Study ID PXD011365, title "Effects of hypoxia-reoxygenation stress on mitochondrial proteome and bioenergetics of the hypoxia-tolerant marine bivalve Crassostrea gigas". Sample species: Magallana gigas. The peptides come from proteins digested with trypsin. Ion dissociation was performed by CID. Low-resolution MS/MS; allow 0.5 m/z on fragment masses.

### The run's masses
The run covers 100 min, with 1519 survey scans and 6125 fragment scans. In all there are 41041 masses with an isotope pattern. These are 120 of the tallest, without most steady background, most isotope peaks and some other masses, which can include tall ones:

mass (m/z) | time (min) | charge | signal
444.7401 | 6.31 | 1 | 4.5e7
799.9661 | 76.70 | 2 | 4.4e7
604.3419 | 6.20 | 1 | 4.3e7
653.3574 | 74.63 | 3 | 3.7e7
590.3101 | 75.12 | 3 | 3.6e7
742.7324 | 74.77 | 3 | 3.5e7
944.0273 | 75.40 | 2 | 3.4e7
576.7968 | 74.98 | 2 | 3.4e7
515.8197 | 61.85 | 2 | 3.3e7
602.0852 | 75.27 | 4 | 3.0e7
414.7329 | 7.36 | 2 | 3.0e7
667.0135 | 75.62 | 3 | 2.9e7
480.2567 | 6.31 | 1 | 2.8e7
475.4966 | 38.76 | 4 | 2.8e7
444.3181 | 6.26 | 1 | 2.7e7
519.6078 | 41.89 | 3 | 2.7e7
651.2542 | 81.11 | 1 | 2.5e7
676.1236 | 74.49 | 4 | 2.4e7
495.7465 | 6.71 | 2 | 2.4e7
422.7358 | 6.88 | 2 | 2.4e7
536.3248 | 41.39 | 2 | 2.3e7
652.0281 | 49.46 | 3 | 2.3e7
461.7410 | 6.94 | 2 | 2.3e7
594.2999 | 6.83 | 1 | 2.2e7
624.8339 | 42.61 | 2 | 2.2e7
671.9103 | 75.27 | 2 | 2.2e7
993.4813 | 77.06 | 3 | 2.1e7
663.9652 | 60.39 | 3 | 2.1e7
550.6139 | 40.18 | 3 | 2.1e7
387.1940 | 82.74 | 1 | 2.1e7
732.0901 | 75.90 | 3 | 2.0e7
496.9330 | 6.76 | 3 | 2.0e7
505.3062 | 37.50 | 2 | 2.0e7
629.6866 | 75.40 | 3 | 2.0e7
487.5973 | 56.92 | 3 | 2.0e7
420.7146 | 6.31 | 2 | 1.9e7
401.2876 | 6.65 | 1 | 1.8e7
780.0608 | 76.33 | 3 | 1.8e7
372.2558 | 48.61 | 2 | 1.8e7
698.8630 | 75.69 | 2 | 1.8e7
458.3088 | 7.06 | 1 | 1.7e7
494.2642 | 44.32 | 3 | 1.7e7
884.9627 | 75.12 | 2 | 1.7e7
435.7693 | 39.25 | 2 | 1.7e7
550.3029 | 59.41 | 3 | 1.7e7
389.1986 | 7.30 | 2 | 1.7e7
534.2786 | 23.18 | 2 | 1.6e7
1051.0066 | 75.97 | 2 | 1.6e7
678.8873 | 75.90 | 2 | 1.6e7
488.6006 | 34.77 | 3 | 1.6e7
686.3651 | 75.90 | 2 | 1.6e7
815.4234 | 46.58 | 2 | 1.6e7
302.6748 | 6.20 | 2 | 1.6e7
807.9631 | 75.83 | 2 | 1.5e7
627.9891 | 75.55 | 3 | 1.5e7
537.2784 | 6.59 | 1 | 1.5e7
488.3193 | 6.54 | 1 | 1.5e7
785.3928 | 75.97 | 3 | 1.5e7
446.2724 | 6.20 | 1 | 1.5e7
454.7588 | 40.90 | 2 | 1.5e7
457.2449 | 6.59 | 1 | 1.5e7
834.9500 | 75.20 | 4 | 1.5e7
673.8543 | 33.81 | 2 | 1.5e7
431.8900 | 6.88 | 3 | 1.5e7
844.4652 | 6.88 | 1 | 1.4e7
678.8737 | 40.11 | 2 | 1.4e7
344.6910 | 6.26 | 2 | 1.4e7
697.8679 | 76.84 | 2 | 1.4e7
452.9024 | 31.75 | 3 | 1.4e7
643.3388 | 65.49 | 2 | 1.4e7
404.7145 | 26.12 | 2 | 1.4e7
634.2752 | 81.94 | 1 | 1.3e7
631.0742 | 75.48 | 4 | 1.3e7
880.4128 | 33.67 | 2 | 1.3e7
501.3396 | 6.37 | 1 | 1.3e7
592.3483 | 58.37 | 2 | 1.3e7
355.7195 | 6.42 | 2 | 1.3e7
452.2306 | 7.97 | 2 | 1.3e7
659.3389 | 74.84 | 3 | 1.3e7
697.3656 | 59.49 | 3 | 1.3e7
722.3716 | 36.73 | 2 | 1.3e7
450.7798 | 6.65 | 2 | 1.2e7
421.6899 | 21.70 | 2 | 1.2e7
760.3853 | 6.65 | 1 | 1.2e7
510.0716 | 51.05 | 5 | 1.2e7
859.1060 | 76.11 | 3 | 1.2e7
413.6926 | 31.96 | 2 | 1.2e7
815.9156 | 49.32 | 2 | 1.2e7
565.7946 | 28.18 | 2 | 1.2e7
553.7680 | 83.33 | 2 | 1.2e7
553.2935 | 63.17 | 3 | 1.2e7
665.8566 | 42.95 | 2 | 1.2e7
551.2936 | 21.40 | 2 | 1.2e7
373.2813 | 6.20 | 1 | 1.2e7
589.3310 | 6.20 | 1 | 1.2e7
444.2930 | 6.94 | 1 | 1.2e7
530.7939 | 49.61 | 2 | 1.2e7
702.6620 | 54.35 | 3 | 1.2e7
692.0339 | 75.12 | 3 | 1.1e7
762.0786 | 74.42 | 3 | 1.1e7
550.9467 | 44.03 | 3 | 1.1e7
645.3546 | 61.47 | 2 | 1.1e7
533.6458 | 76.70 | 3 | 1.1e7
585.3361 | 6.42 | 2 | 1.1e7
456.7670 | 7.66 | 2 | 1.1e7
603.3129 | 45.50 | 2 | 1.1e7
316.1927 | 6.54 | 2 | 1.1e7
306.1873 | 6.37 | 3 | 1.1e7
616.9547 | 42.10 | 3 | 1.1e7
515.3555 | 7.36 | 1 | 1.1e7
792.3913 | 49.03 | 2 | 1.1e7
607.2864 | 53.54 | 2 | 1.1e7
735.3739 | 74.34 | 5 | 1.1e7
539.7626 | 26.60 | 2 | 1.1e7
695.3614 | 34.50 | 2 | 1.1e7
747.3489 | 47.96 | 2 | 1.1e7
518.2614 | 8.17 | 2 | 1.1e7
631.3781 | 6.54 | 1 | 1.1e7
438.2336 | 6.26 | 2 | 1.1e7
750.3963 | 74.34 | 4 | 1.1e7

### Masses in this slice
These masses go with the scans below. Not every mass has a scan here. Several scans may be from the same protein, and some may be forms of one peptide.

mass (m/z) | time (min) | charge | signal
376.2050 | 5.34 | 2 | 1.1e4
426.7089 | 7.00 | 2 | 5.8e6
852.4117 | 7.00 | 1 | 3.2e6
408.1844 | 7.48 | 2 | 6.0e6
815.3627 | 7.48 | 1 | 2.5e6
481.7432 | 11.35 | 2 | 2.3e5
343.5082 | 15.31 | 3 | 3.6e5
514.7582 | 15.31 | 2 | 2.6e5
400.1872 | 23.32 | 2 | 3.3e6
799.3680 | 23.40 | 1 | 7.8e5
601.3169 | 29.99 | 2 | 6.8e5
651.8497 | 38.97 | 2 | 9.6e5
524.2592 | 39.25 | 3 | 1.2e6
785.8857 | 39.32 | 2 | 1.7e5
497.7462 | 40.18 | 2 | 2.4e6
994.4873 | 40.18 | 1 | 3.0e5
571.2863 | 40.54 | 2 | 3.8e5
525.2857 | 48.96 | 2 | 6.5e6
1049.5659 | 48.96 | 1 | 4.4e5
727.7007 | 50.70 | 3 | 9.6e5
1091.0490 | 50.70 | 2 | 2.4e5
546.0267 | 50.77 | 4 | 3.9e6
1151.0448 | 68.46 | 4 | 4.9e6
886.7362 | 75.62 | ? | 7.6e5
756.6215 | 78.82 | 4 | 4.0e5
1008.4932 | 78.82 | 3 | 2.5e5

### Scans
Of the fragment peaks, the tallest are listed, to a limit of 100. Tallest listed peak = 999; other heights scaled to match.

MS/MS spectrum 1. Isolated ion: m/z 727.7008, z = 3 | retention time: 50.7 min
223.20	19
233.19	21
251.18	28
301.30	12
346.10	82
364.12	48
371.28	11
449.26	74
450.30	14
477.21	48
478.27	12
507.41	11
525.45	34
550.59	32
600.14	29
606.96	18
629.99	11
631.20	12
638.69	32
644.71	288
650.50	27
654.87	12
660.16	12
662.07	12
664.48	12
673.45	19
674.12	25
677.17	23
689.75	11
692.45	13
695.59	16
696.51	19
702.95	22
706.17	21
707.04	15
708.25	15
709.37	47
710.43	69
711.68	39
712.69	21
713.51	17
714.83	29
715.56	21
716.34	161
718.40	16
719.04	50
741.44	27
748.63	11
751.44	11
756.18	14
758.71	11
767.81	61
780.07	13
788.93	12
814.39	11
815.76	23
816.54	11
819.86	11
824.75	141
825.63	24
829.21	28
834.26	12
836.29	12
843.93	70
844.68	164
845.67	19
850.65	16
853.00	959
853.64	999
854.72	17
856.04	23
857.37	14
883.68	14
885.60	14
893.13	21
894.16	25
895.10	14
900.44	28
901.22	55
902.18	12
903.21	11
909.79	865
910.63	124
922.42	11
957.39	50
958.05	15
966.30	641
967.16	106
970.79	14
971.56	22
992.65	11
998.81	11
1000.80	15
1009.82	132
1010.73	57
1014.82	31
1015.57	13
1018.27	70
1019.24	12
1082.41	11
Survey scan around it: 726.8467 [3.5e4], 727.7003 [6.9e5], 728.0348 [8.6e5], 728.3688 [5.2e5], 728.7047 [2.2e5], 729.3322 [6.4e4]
Putative IDs: {"YSLIGNSFTVKDDTDQIHK": "99%"}
Source protein: Plasminogen (A0A8W8I5I6, Magallana gigas)
Peak annotations: 853.00 -> y15++, 909.79 -> y16++, 966.30 -> y17++, 644.71 -> y17+++, 824.75 -> y14++, 1009.82 -> y18++, 346.10 -> b3-H2O, 1018.27 -> b18++, 364.12 -> b3, 477.21 -> b4, 525.45 -> y4, 251.18 -> b2, 650.50 -> y11++, 741.44 -> y6, 971.56 -> y8, 233.19 -> b2-H2O, 893.13 -> b16++, 478.27 -> b4 isotope

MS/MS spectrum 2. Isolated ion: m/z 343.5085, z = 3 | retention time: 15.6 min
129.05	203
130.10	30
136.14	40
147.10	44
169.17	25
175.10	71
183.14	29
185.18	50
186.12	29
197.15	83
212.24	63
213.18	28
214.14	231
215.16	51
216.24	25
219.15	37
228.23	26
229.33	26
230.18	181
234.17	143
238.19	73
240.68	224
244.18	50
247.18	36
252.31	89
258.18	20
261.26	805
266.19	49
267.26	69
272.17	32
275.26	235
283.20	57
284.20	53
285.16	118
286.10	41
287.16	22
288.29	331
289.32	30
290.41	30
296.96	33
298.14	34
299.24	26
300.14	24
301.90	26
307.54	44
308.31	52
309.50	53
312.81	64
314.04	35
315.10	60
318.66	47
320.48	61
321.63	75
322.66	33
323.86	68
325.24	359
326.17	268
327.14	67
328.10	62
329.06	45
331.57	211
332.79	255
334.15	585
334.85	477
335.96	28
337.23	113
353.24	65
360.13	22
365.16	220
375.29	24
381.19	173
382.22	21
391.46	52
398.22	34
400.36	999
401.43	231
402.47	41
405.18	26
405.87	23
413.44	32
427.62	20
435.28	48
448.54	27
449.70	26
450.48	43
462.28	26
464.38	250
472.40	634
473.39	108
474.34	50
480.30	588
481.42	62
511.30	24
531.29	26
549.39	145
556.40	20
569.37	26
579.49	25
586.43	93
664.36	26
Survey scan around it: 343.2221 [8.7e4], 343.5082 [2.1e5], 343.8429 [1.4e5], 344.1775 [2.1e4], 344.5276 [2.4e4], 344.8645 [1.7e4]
Putative IDs: {"TKYGVDMSK": "99%"}
Source protein: Plasminogen (A0A8W8I5I6, Magallana gigas)
Peak annotations: 400.36 -> y7++, 480.30 -> y4, 332.79 -> b6++, 464.38 -> y8++, 275.26 -> b5++, 240.68 -> y4++, 365.16 -> y3, 129.05 -> y1-H2O, 230.18 -> b2, 549.39 -> b5, 234.17 -> y2, 197.15 -> b3++, 481.42 -> y4 isotope, 147.10 -> y1, 136.14 -> Y immonium, 664.36 -> b6

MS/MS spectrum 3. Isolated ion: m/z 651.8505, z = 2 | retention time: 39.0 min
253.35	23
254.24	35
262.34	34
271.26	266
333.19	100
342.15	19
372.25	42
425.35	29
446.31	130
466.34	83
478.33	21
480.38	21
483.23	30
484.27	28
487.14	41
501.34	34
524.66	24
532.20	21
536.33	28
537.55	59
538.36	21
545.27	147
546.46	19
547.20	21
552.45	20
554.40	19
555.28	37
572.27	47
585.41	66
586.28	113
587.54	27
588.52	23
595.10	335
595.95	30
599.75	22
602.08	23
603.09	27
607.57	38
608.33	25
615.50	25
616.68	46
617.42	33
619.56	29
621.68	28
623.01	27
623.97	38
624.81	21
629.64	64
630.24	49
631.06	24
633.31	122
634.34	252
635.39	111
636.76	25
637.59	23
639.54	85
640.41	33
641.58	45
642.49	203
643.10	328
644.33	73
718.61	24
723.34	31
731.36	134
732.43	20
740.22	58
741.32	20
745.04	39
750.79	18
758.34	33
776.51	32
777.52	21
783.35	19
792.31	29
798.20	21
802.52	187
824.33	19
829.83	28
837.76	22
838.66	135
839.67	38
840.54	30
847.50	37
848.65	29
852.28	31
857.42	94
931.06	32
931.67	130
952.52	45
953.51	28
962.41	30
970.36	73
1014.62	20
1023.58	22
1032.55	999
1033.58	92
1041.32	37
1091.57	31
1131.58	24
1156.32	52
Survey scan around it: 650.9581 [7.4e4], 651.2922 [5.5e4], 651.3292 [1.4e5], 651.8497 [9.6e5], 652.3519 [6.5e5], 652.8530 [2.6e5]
Putative IDs: {"NGVTEASVVIADK": "99%"}
Source protein: Plasminogen (A0A8W8I5I6, Magallana gigas)
Peak annotations: 1032.55 -> y10, 595.10 -> y12++, 643.10 -> p-H2O++, 271.26 -> b3, 802.52 -> y8, 545.27 -> y5, 731.36 -> y7, 931.67 -> y9, 446.31 -> y4, 333.19 -> y3, 857.42 -> b9, 1033.58 -> y10 isotope, 466.34 -> y9++, 572.27 -> b6, 952.52 -> b10-H2O, 372.25 -> b4, 555.28 -> b6-NH3, 254.24 -> b3-NH3, 501.34 -> b5, 758.34 -> b8, 483.23 -> b5-H2O, 1131.58 -> y11, 1023.58 -> b11-H2O, 1014.62 -> y10-H2O, 732.43 -> y7 isotope, 546.46 -> y5 isotope

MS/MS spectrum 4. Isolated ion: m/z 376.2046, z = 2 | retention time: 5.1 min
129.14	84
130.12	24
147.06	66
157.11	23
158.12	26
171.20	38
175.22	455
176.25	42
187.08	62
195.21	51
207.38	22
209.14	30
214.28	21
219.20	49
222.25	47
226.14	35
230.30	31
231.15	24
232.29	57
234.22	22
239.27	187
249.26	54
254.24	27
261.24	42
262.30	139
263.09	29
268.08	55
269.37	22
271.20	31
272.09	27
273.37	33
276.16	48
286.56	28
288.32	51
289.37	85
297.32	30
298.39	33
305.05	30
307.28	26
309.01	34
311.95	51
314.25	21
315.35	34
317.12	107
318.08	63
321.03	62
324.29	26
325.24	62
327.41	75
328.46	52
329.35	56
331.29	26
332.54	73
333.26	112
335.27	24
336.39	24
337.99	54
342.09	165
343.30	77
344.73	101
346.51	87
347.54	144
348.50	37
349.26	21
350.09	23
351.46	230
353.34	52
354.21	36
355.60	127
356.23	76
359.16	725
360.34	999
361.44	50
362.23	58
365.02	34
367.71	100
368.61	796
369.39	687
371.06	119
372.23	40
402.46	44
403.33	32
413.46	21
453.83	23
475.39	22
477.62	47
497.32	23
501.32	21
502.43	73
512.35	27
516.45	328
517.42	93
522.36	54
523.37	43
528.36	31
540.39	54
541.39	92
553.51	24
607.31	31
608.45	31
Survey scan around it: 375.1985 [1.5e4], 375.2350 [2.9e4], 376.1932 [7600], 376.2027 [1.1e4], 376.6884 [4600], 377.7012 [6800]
Putative IDs: none found

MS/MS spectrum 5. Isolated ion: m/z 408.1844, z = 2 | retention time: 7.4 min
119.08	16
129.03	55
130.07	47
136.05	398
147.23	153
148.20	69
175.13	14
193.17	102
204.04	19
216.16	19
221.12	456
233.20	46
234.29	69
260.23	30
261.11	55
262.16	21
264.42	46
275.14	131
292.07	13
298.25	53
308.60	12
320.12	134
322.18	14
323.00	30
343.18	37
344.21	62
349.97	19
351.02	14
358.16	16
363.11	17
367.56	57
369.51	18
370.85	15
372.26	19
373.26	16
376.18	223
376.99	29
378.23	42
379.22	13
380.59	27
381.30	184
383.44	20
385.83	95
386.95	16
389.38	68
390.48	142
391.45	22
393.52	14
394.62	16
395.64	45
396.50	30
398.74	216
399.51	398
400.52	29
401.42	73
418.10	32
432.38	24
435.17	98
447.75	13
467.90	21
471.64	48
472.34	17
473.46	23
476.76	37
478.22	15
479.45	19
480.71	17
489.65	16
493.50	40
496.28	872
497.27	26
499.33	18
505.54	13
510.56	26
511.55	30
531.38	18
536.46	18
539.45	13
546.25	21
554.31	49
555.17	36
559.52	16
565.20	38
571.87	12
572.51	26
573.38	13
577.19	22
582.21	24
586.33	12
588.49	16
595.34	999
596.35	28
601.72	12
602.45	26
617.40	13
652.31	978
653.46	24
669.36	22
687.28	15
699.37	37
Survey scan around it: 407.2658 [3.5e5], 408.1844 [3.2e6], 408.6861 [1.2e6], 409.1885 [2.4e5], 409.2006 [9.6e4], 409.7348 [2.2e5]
Putative IDs: {"YGVDM[Oxidation]SK": "99%"}
Source protein: Plasminogen (A0A8W8I5I6, Magallana gigas)
Peak annotations: 595.34 -> y5, 652.31 -> y6, 496.28 -> y4, 221.12 -> b2, 399.51 -> p-H2O++, 381.30 -> y3, 147.23 -> y1, 320.12 -> b3, 193.17 -> a2, 435.17 -> b4, 234.29 -> y2, 596.35 -> y5 isotope, 497.27 -> y4 isotope, 582.21 -> b5, 653.46 -> y6 isotope, 669.36 -> b6

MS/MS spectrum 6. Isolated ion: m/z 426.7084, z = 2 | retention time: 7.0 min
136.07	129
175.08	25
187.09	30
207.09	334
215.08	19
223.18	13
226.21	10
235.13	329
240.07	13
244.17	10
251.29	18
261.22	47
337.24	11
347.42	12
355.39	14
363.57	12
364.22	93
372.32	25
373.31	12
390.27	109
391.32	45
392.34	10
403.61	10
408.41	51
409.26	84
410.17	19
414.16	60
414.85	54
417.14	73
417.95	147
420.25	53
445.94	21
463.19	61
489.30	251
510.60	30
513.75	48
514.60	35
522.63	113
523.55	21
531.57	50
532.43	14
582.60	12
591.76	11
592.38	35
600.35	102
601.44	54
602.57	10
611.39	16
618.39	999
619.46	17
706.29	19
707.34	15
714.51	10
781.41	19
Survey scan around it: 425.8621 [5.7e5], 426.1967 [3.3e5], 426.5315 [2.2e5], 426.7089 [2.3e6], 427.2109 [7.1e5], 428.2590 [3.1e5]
Putative IDs: {"AYEVENK": "99%"}
Source protein: Plasminogen (A0A8W8I5I6, Magallana gigas)
Peak annotations: 618.39 -> y5, 207.09 -> a2, 235.13 -> b2, 489.30 -> y4, 417.95 -> p-H2O++, 136.07 -> Y immonium, 390.27 -> y3, 600.35 -> y5-H2O, 364.22 -> b3, 463.19 -> b4, 261.22 -> y2, 592.38 -> b5, 372.32 -> y3-H2O, 619.46 -> y5 isotope

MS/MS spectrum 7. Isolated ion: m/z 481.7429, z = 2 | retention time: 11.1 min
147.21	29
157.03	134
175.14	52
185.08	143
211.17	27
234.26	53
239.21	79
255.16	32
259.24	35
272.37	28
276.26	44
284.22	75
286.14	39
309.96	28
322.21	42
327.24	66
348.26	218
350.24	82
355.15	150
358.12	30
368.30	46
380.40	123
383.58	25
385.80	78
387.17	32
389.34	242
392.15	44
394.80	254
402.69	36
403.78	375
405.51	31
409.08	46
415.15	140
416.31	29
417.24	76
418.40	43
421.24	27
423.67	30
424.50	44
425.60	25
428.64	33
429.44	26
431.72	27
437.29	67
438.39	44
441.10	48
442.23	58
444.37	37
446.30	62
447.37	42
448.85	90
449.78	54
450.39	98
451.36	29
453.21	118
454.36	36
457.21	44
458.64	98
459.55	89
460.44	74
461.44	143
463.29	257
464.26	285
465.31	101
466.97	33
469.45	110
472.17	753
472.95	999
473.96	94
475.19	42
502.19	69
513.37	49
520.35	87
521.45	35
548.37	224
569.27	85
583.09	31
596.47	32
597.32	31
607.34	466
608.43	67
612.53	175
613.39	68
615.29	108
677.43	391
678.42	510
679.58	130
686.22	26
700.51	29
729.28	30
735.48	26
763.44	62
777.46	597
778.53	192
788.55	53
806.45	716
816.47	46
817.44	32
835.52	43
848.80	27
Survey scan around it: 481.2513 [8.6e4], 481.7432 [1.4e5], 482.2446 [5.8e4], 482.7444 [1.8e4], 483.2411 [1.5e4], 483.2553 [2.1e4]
Putative IDs: {"GVEESINSK": "99%"}
Source protein: Phosphoinositide phospholipase C (A0A8W8NCW9, Magallana gigas)
Peak annotations: 472.95 -> p-H2O++, 806.45 -> y7, 677.43 -> y6, 403.78 -> y7++, 548.37 -> y5, 348.26 -> y3, 461.44 -> y4, 415.15 -> b4, 157.03 -> b2, 453.21 -> y8++, 615.29 -> b6, 502.19 -> b5, 234.26 -> y2, 816.47 -> b8, 286.14 -> b3, 416.31 -> b4 isotope, 147.21 -> y1

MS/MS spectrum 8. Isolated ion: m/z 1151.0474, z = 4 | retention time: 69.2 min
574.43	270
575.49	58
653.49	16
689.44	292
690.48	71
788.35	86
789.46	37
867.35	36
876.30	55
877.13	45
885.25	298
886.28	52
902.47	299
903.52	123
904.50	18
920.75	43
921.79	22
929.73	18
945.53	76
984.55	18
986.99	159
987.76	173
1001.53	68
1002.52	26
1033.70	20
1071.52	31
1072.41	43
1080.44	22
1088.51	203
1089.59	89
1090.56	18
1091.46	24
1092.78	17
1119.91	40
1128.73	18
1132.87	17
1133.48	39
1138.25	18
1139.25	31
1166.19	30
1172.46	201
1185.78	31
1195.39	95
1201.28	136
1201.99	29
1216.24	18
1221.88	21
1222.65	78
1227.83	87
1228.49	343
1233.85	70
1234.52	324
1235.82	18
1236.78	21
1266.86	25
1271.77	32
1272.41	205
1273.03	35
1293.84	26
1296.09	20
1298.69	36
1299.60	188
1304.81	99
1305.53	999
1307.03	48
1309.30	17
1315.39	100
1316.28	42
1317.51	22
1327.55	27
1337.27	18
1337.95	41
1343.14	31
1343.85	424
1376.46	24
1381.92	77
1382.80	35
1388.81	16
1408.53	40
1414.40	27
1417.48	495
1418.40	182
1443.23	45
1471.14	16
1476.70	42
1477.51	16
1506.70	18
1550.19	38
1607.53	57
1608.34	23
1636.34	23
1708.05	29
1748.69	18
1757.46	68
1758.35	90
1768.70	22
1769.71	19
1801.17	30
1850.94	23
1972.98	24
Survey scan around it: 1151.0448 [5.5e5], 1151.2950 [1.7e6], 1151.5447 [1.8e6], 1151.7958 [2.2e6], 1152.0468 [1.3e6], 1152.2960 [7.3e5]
Putative IDs: none found

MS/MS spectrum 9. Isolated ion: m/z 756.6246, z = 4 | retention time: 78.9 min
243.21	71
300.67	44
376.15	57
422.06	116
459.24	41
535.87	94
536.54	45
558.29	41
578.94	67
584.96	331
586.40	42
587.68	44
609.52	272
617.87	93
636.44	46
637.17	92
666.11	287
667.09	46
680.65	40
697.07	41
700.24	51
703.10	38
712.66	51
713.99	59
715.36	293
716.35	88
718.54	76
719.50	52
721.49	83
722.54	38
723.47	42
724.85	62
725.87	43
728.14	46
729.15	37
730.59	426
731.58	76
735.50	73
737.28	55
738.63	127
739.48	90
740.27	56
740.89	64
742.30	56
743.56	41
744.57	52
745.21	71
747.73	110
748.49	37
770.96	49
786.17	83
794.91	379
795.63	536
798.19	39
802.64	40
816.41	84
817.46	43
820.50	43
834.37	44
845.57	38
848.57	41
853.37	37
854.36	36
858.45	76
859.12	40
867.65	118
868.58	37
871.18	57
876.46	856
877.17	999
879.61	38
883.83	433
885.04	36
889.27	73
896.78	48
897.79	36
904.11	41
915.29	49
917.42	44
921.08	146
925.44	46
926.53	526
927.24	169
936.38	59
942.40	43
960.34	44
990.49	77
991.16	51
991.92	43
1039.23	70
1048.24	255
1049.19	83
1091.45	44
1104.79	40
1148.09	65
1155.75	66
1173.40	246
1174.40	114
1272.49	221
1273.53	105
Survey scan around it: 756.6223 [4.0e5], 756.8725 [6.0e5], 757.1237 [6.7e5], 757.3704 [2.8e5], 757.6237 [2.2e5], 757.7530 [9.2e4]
Putative IDs: {"FVEPLETLDEVYEEIM[Oxidation]DLLEDPRGR": "99%"}
Source protein: Cytochrome b-c1 complex subunit 2, mitochondrial (A0A8W8MH45, Magallana gigas)
Peak annotations: 876.46 -> y14++, 883.83 -> y22+++, 730.59 -> y12++, 794.91 -> y13++, 584.96 -> y14+++, 715.36 -> b6, 666.11 -> y11++, 609.52 -> y10++, 1048.24 -> y17++, 1173.40 -> b10, 1272.49 -> b11, 1174.40 -> b10 isotope, 1273.53 -> b11 isotope, 535.87 -> y9++, 617.87 -> y15+++, 716.35 -> b6 isotope, 816.41 -> b7, 721.49 -> y12-H2O++, 990.49 -> y16++, 376.15 -> b3, 817.46 -> b7 isotope

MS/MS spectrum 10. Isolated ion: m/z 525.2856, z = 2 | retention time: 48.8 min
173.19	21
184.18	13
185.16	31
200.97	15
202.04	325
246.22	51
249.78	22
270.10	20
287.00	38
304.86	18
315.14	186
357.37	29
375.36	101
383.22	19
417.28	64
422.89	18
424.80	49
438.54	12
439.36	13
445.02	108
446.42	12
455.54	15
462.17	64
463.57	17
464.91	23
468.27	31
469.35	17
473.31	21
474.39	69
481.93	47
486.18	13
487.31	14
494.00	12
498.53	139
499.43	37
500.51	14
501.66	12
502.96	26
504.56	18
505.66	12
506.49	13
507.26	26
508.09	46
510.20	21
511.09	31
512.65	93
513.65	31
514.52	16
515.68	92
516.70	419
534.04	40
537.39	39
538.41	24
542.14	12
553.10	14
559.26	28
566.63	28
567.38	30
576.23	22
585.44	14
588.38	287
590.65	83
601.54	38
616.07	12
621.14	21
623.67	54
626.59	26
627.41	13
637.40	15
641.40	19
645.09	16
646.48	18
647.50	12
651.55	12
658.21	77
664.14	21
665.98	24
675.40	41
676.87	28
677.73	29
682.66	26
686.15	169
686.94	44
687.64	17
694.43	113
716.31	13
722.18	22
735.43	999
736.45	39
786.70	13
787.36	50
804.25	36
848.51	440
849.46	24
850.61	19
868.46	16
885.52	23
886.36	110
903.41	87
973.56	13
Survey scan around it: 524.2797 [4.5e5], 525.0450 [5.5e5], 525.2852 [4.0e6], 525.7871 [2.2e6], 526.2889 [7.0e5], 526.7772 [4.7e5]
Putative IDs: {"SNIFNVEVK": "99%"}
Source protein: Plasminogen (A0A8W8I5I6, Magallana gigas)
Peak annotations: 735.43 -> y6, 848.51 -> y7, 516.70 -> p-H2O++, 202.04 -> b2, 588.38 -> y5, 315.14 -> b3, 886.36 -> b8-NH3, 375.36 -> y3, 903.41 -> b8, 474.39 -> y4, 462.17 -> b4, 246.22 -> y2, 787.36 -> b7-NH3, 675.40 -> b6, 736.45 -> y6 isotope, 185.16 -> b2-NH3, 559.26 -> b5-NH3, 849.46 -> y7 isotope, 885.52 -> b8-H2O, 576.23 -> b5

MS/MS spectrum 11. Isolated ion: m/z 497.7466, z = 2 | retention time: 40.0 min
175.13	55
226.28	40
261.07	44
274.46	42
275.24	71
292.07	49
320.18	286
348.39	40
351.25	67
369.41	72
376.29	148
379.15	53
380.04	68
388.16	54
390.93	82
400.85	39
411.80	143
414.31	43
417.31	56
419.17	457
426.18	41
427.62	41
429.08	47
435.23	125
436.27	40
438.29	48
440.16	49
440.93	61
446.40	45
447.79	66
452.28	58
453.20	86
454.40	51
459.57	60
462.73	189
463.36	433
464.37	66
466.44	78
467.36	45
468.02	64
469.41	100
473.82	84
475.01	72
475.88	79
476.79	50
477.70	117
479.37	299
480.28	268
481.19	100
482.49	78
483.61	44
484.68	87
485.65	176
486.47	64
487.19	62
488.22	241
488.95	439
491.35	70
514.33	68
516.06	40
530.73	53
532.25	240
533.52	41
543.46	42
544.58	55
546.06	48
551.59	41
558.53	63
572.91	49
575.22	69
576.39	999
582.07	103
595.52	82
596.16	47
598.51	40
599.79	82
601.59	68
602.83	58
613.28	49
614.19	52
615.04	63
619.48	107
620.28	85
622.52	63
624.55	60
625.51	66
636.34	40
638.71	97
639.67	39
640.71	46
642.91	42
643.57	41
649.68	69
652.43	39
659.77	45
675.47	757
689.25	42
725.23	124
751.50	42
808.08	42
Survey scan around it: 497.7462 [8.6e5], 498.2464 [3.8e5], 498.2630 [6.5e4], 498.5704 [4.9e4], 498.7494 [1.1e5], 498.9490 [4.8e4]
Putative IDs: {"DGFVLSDNK": "99%"}
Source protein: Plasminogen (A0A8W8I5I6, Magallana gigas)
Peak annotations: 576.39 -> y5, 675.47 -> y6, 419.17 -> b4, 488.95 -> p-H2O++, 463.36 -> y4, 320.18 -> b3, 532.25 -> b5, 376.29 -> y3, 411.80 -> y7++, 619.48 -> b6, 514.33 -> b5-H2O, 464.37 -> y4 isotope

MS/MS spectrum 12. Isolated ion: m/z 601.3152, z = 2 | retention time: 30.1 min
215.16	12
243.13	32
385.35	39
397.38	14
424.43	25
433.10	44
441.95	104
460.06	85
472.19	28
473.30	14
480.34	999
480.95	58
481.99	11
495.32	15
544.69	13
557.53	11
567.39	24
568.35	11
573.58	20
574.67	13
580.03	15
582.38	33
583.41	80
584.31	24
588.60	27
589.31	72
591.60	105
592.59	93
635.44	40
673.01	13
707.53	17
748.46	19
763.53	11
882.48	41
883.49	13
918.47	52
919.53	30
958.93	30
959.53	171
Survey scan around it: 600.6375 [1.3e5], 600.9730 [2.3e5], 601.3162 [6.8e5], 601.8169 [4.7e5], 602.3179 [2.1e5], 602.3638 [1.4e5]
Putative IDs: {"IEPNIYNNPK": "99%"}
Source protein: Amine oxidase (A0A8W8I186, Magallana gigas)
Peak annotations: 480.34 -> y8++, 959.53 -> y8, 635.44 -> y5, 243.13 -> b2, 472.19 -> y4, 567.39 -> b5, 568.35 -> b5 isotope

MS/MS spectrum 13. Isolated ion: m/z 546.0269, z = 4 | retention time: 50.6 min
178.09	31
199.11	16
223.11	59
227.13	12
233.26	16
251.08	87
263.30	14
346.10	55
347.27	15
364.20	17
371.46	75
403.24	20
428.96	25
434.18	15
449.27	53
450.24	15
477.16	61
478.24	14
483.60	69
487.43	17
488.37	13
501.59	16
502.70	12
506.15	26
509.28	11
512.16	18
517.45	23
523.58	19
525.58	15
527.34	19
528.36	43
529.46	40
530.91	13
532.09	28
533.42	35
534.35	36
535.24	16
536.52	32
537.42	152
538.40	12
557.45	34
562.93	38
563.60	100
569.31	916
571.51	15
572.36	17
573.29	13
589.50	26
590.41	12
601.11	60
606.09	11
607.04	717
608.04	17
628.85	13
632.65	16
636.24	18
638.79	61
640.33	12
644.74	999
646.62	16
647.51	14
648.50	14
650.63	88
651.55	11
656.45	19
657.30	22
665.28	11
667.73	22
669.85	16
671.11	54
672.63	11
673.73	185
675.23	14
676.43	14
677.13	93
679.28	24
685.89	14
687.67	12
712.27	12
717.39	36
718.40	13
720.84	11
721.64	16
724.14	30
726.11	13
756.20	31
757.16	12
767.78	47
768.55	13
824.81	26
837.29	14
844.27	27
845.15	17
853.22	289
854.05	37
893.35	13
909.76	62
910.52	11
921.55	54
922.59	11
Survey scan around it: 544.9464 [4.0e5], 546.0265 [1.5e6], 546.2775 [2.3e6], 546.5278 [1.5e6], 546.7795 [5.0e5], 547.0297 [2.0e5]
Same neutral mass as scan 1, at another charge and at about the same time. Shared peaks include that scan's b2, y11++, y15++ and y17+++.
Putative IDs: {"YSLIGNSFTVKDDTDQIHK": "99%"}
Source protein: Plasminogen (A0A8W8I5I6, Magallana gigas)
Peak annotations: 644.74 -> y17+++, 569.31 -> y15+++, 607.04 -> y16+++, 853.22 -> y15++, 673.73 -> y18+++, 650.63 -> y11++, 251.08 -> b2, 223.11 -> a2, 346.10 -> b3-H2O, 534.35 -> b5, 717.39 -> b7-H2O, 535.24 -> b5 isotope, 718.40 -> b7-H2O isotope

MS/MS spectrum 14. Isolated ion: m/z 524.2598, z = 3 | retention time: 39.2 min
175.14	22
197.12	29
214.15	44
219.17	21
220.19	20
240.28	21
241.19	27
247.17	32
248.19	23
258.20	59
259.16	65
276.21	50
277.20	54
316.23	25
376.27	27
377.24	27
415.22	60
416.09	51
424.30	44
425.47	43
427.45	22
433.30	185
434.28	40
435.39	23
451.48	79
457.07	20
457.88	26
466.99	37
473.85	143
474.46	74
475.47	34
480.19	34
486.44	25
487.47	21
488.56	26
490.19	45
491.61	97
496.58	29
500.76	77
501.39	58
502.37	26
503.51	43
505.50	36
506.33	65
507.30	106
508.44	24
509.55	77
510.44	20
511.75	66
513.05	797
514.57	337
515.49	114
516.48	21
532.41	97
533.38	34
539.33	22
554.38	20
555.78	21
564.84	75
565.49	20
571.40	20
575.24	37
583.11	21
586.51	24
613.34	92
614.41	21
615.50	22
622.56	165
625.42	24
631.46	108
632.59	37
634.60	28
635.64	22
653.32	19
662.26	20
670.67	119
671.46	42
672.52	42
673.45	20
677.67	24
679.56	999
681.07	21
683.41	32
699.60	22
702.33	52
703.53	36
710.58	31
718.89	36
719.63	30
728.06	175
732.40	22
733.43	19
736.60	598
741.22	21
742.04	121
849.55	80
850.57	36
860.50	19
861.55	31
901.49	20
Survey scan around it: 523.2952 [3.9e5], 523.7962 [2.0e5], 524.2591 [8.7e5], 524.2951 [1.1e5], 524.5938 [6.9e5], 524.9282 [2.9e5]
Putative IDs: {"VNNDQVAFEELHR": "99%"}
Source protein: Cytochrome b-c1 complex subunit 2, mitochondrial (A0A8W8MH45, Magallana gigas)
Peak annotations: 679.56 -> y11++, 736.60 -> y12++, 622.56 -> y10++, 491.61 -> y12+++ or y8-H2O++, 613.34 -> y10-H2O++, 214.15 -> b2, 683.41 -> y5, 175.14 -> y1, 901.49 -> y7

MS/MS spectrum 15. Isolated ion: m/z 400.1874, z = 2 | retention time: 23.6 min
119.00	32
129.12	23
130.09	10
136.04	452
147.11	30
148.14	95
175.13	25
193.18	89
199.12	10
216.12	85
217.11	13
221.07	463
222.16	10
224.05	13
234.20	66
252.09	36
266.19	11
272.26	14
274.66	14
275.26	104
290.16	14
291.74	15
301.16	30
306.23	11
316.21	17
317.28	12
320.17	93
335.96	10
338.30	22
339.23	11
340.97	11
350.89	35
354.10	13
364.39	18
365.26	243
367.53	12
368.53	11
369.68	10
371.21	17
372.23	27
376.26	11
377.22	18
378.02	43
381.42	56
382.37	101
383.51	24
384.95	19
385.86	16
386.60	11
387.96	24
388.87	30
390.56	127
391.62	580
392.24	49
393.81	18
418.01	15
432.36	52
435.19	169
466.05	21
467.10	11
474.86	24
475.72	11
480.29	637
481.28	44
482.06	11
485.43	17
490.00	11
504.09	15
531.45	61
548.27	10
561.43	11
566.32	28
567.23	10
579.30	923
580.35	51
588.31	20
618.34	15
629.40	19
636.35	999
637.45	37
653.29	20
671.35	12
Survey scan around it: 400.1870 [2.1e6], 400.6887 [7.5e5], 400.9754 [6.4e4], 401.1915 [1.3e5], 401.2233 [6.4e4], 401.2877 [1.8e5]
Compared with scan 5, this peptide measures about 15.99 Da lighter. The peaks in common include scan 5's b2, b3, b4, y1 and y2. Shifted by that mass: scan 5's b5 to 566.32, y3 to 365.26, y4 to 480.29, y5 to 579.30, y6 to 636.35.
Putative IDs: {"YGVDMSK": "99%"}
Source protein: Plasminogen (A0A8W8I5I6, Magallana gigas)
Peak annotations: 636.35 -> y6, 579.30 -> y5, 480.29 -> y4, 391.62 -> p-H2O++, 221.07 -> b2, 365.26 -> y3, 435.19 -> b4, 320.17 -> b3, 193.18 -> a2, 216.12 -> y2-H2O, 234.20 -> y2, 580.35 -> y5 isotope, 481.28 -> y4 isotope, 637.45 -> y6 isotope, 147.11 -> y1, 566.32 -> b5, 129.12 -> y1-H2O, 567.23 -> b5 isotope

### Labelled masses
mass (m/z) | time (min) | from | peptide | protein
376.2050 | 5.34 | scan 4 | not assigned | -
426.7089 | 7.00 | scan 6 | AYEVENK | Plasminogen (A0A8W8I5I6)
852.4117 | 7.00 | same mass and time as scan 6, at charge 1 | AYEVENK | Plasminogen (A0A8W8I5I6)
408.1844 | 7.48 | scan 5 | YGVDM[Oxidation]SK | Plasminogen (A0A8W8I5I6)
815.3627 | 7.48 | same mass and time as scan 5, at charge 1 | YGVDM[Oxidation]SK | Plasminogen (A0A8W8I5I6)
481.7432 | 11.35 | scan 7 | GVEESINSK | Phosphoinositide phospholipase C (A0A8W8NCW9)
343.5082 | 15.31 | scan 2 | TKYGVDMSK | Plasminogen (A0A8W8I5I6)
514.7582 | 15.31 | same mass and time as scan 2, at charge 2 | TKYGVDMSK | Plasminogen (A0A8W8I5I6)
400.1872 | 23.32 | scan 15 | YGVDMSK | Plasminogen (A0A8W8I5I6)
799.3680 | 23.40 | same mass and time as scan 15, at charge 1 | YGVDMSK | Plasminogen (A0A8W8I5I6)
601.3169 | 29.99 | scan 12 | IEPNIYNNPK | Amine oxidase (A0A8W8I186)
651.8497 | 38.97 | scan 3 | NGVTEASVVIADK | Plasminogen (A0A8W8I5I6)
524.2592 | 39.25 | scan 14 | VNNDQVAFEELHR | Cytochrome b-c1 complex subunit 2, mitochondrial (A0A8W8MH45)
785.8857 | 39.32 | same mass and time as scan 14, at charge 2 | VNNDQVAFEELHR | Cytochrome b-c1 complex subunit 2, mitochondrial (A0A8W8MH45)
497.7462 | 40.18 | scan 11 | DGFVLSDNK | Plasminogen (A0A8W8I5I6)
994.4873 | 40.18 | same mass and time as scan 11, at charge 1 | DGFVLSDNK | Plasminogen (A0A8W8I5I6)
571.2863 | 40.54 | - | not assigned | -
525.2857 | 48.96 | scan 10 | SNIFNVEVK | Plasminogen (A0A8W8I5I6)
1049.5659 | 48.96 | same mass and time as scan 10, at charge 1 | SNIFNVEVK | Plasminogen (A0A8W8I5I6)
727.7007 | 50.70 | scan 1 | YSLIGNSFTVKDDTDQIHK | Plasminogen (A0A8W8I5I6)
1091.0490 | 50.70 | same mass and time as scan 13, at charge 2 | YSLIGNSFTVKDDTDQIHK | Plasminogen (A0A8W8I5I6)
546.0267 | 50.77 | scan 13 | YSLIGNSFTVKDDTDQIHK | Plasminogen (A0A8W8I5I6)
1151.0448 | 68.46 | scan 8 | not assigned | -
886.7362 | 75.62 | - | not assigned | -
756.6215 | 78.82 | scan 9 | FVEPLETLDEVYEEIM[Oxidation]DLLEDPRGR | Cytochrome b-c1 complex subunit 2, mitochondrial (A0A8W8MH45)
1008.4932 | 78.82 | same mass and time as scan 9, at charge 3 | FVEPLETLDEVYEEIM[Oxidation]DLLEDPRGR | Cytochrome b-c1 complex subunit 2, mitochondrial (A0A8W8MH45)

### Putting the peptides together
- Scans 1, 2, 3, 5, 6, 10, 11, 13 and 15: 7 peptides of Plasminogen (A0A8W8I5I6, Magallana gigas). These scans cover residues 308-316, 424-432, 437-455, 459-465, 597-605 and 974-986 of its 1028 residues.
- Scans 9 and 14: 2 peptides of Cytochrome b-c1 complex subunit 2, mitochondrial (A0A8W8MH45, Magallana gigas). These scans cover residues 162-174 and 228-252 of its 484 residues.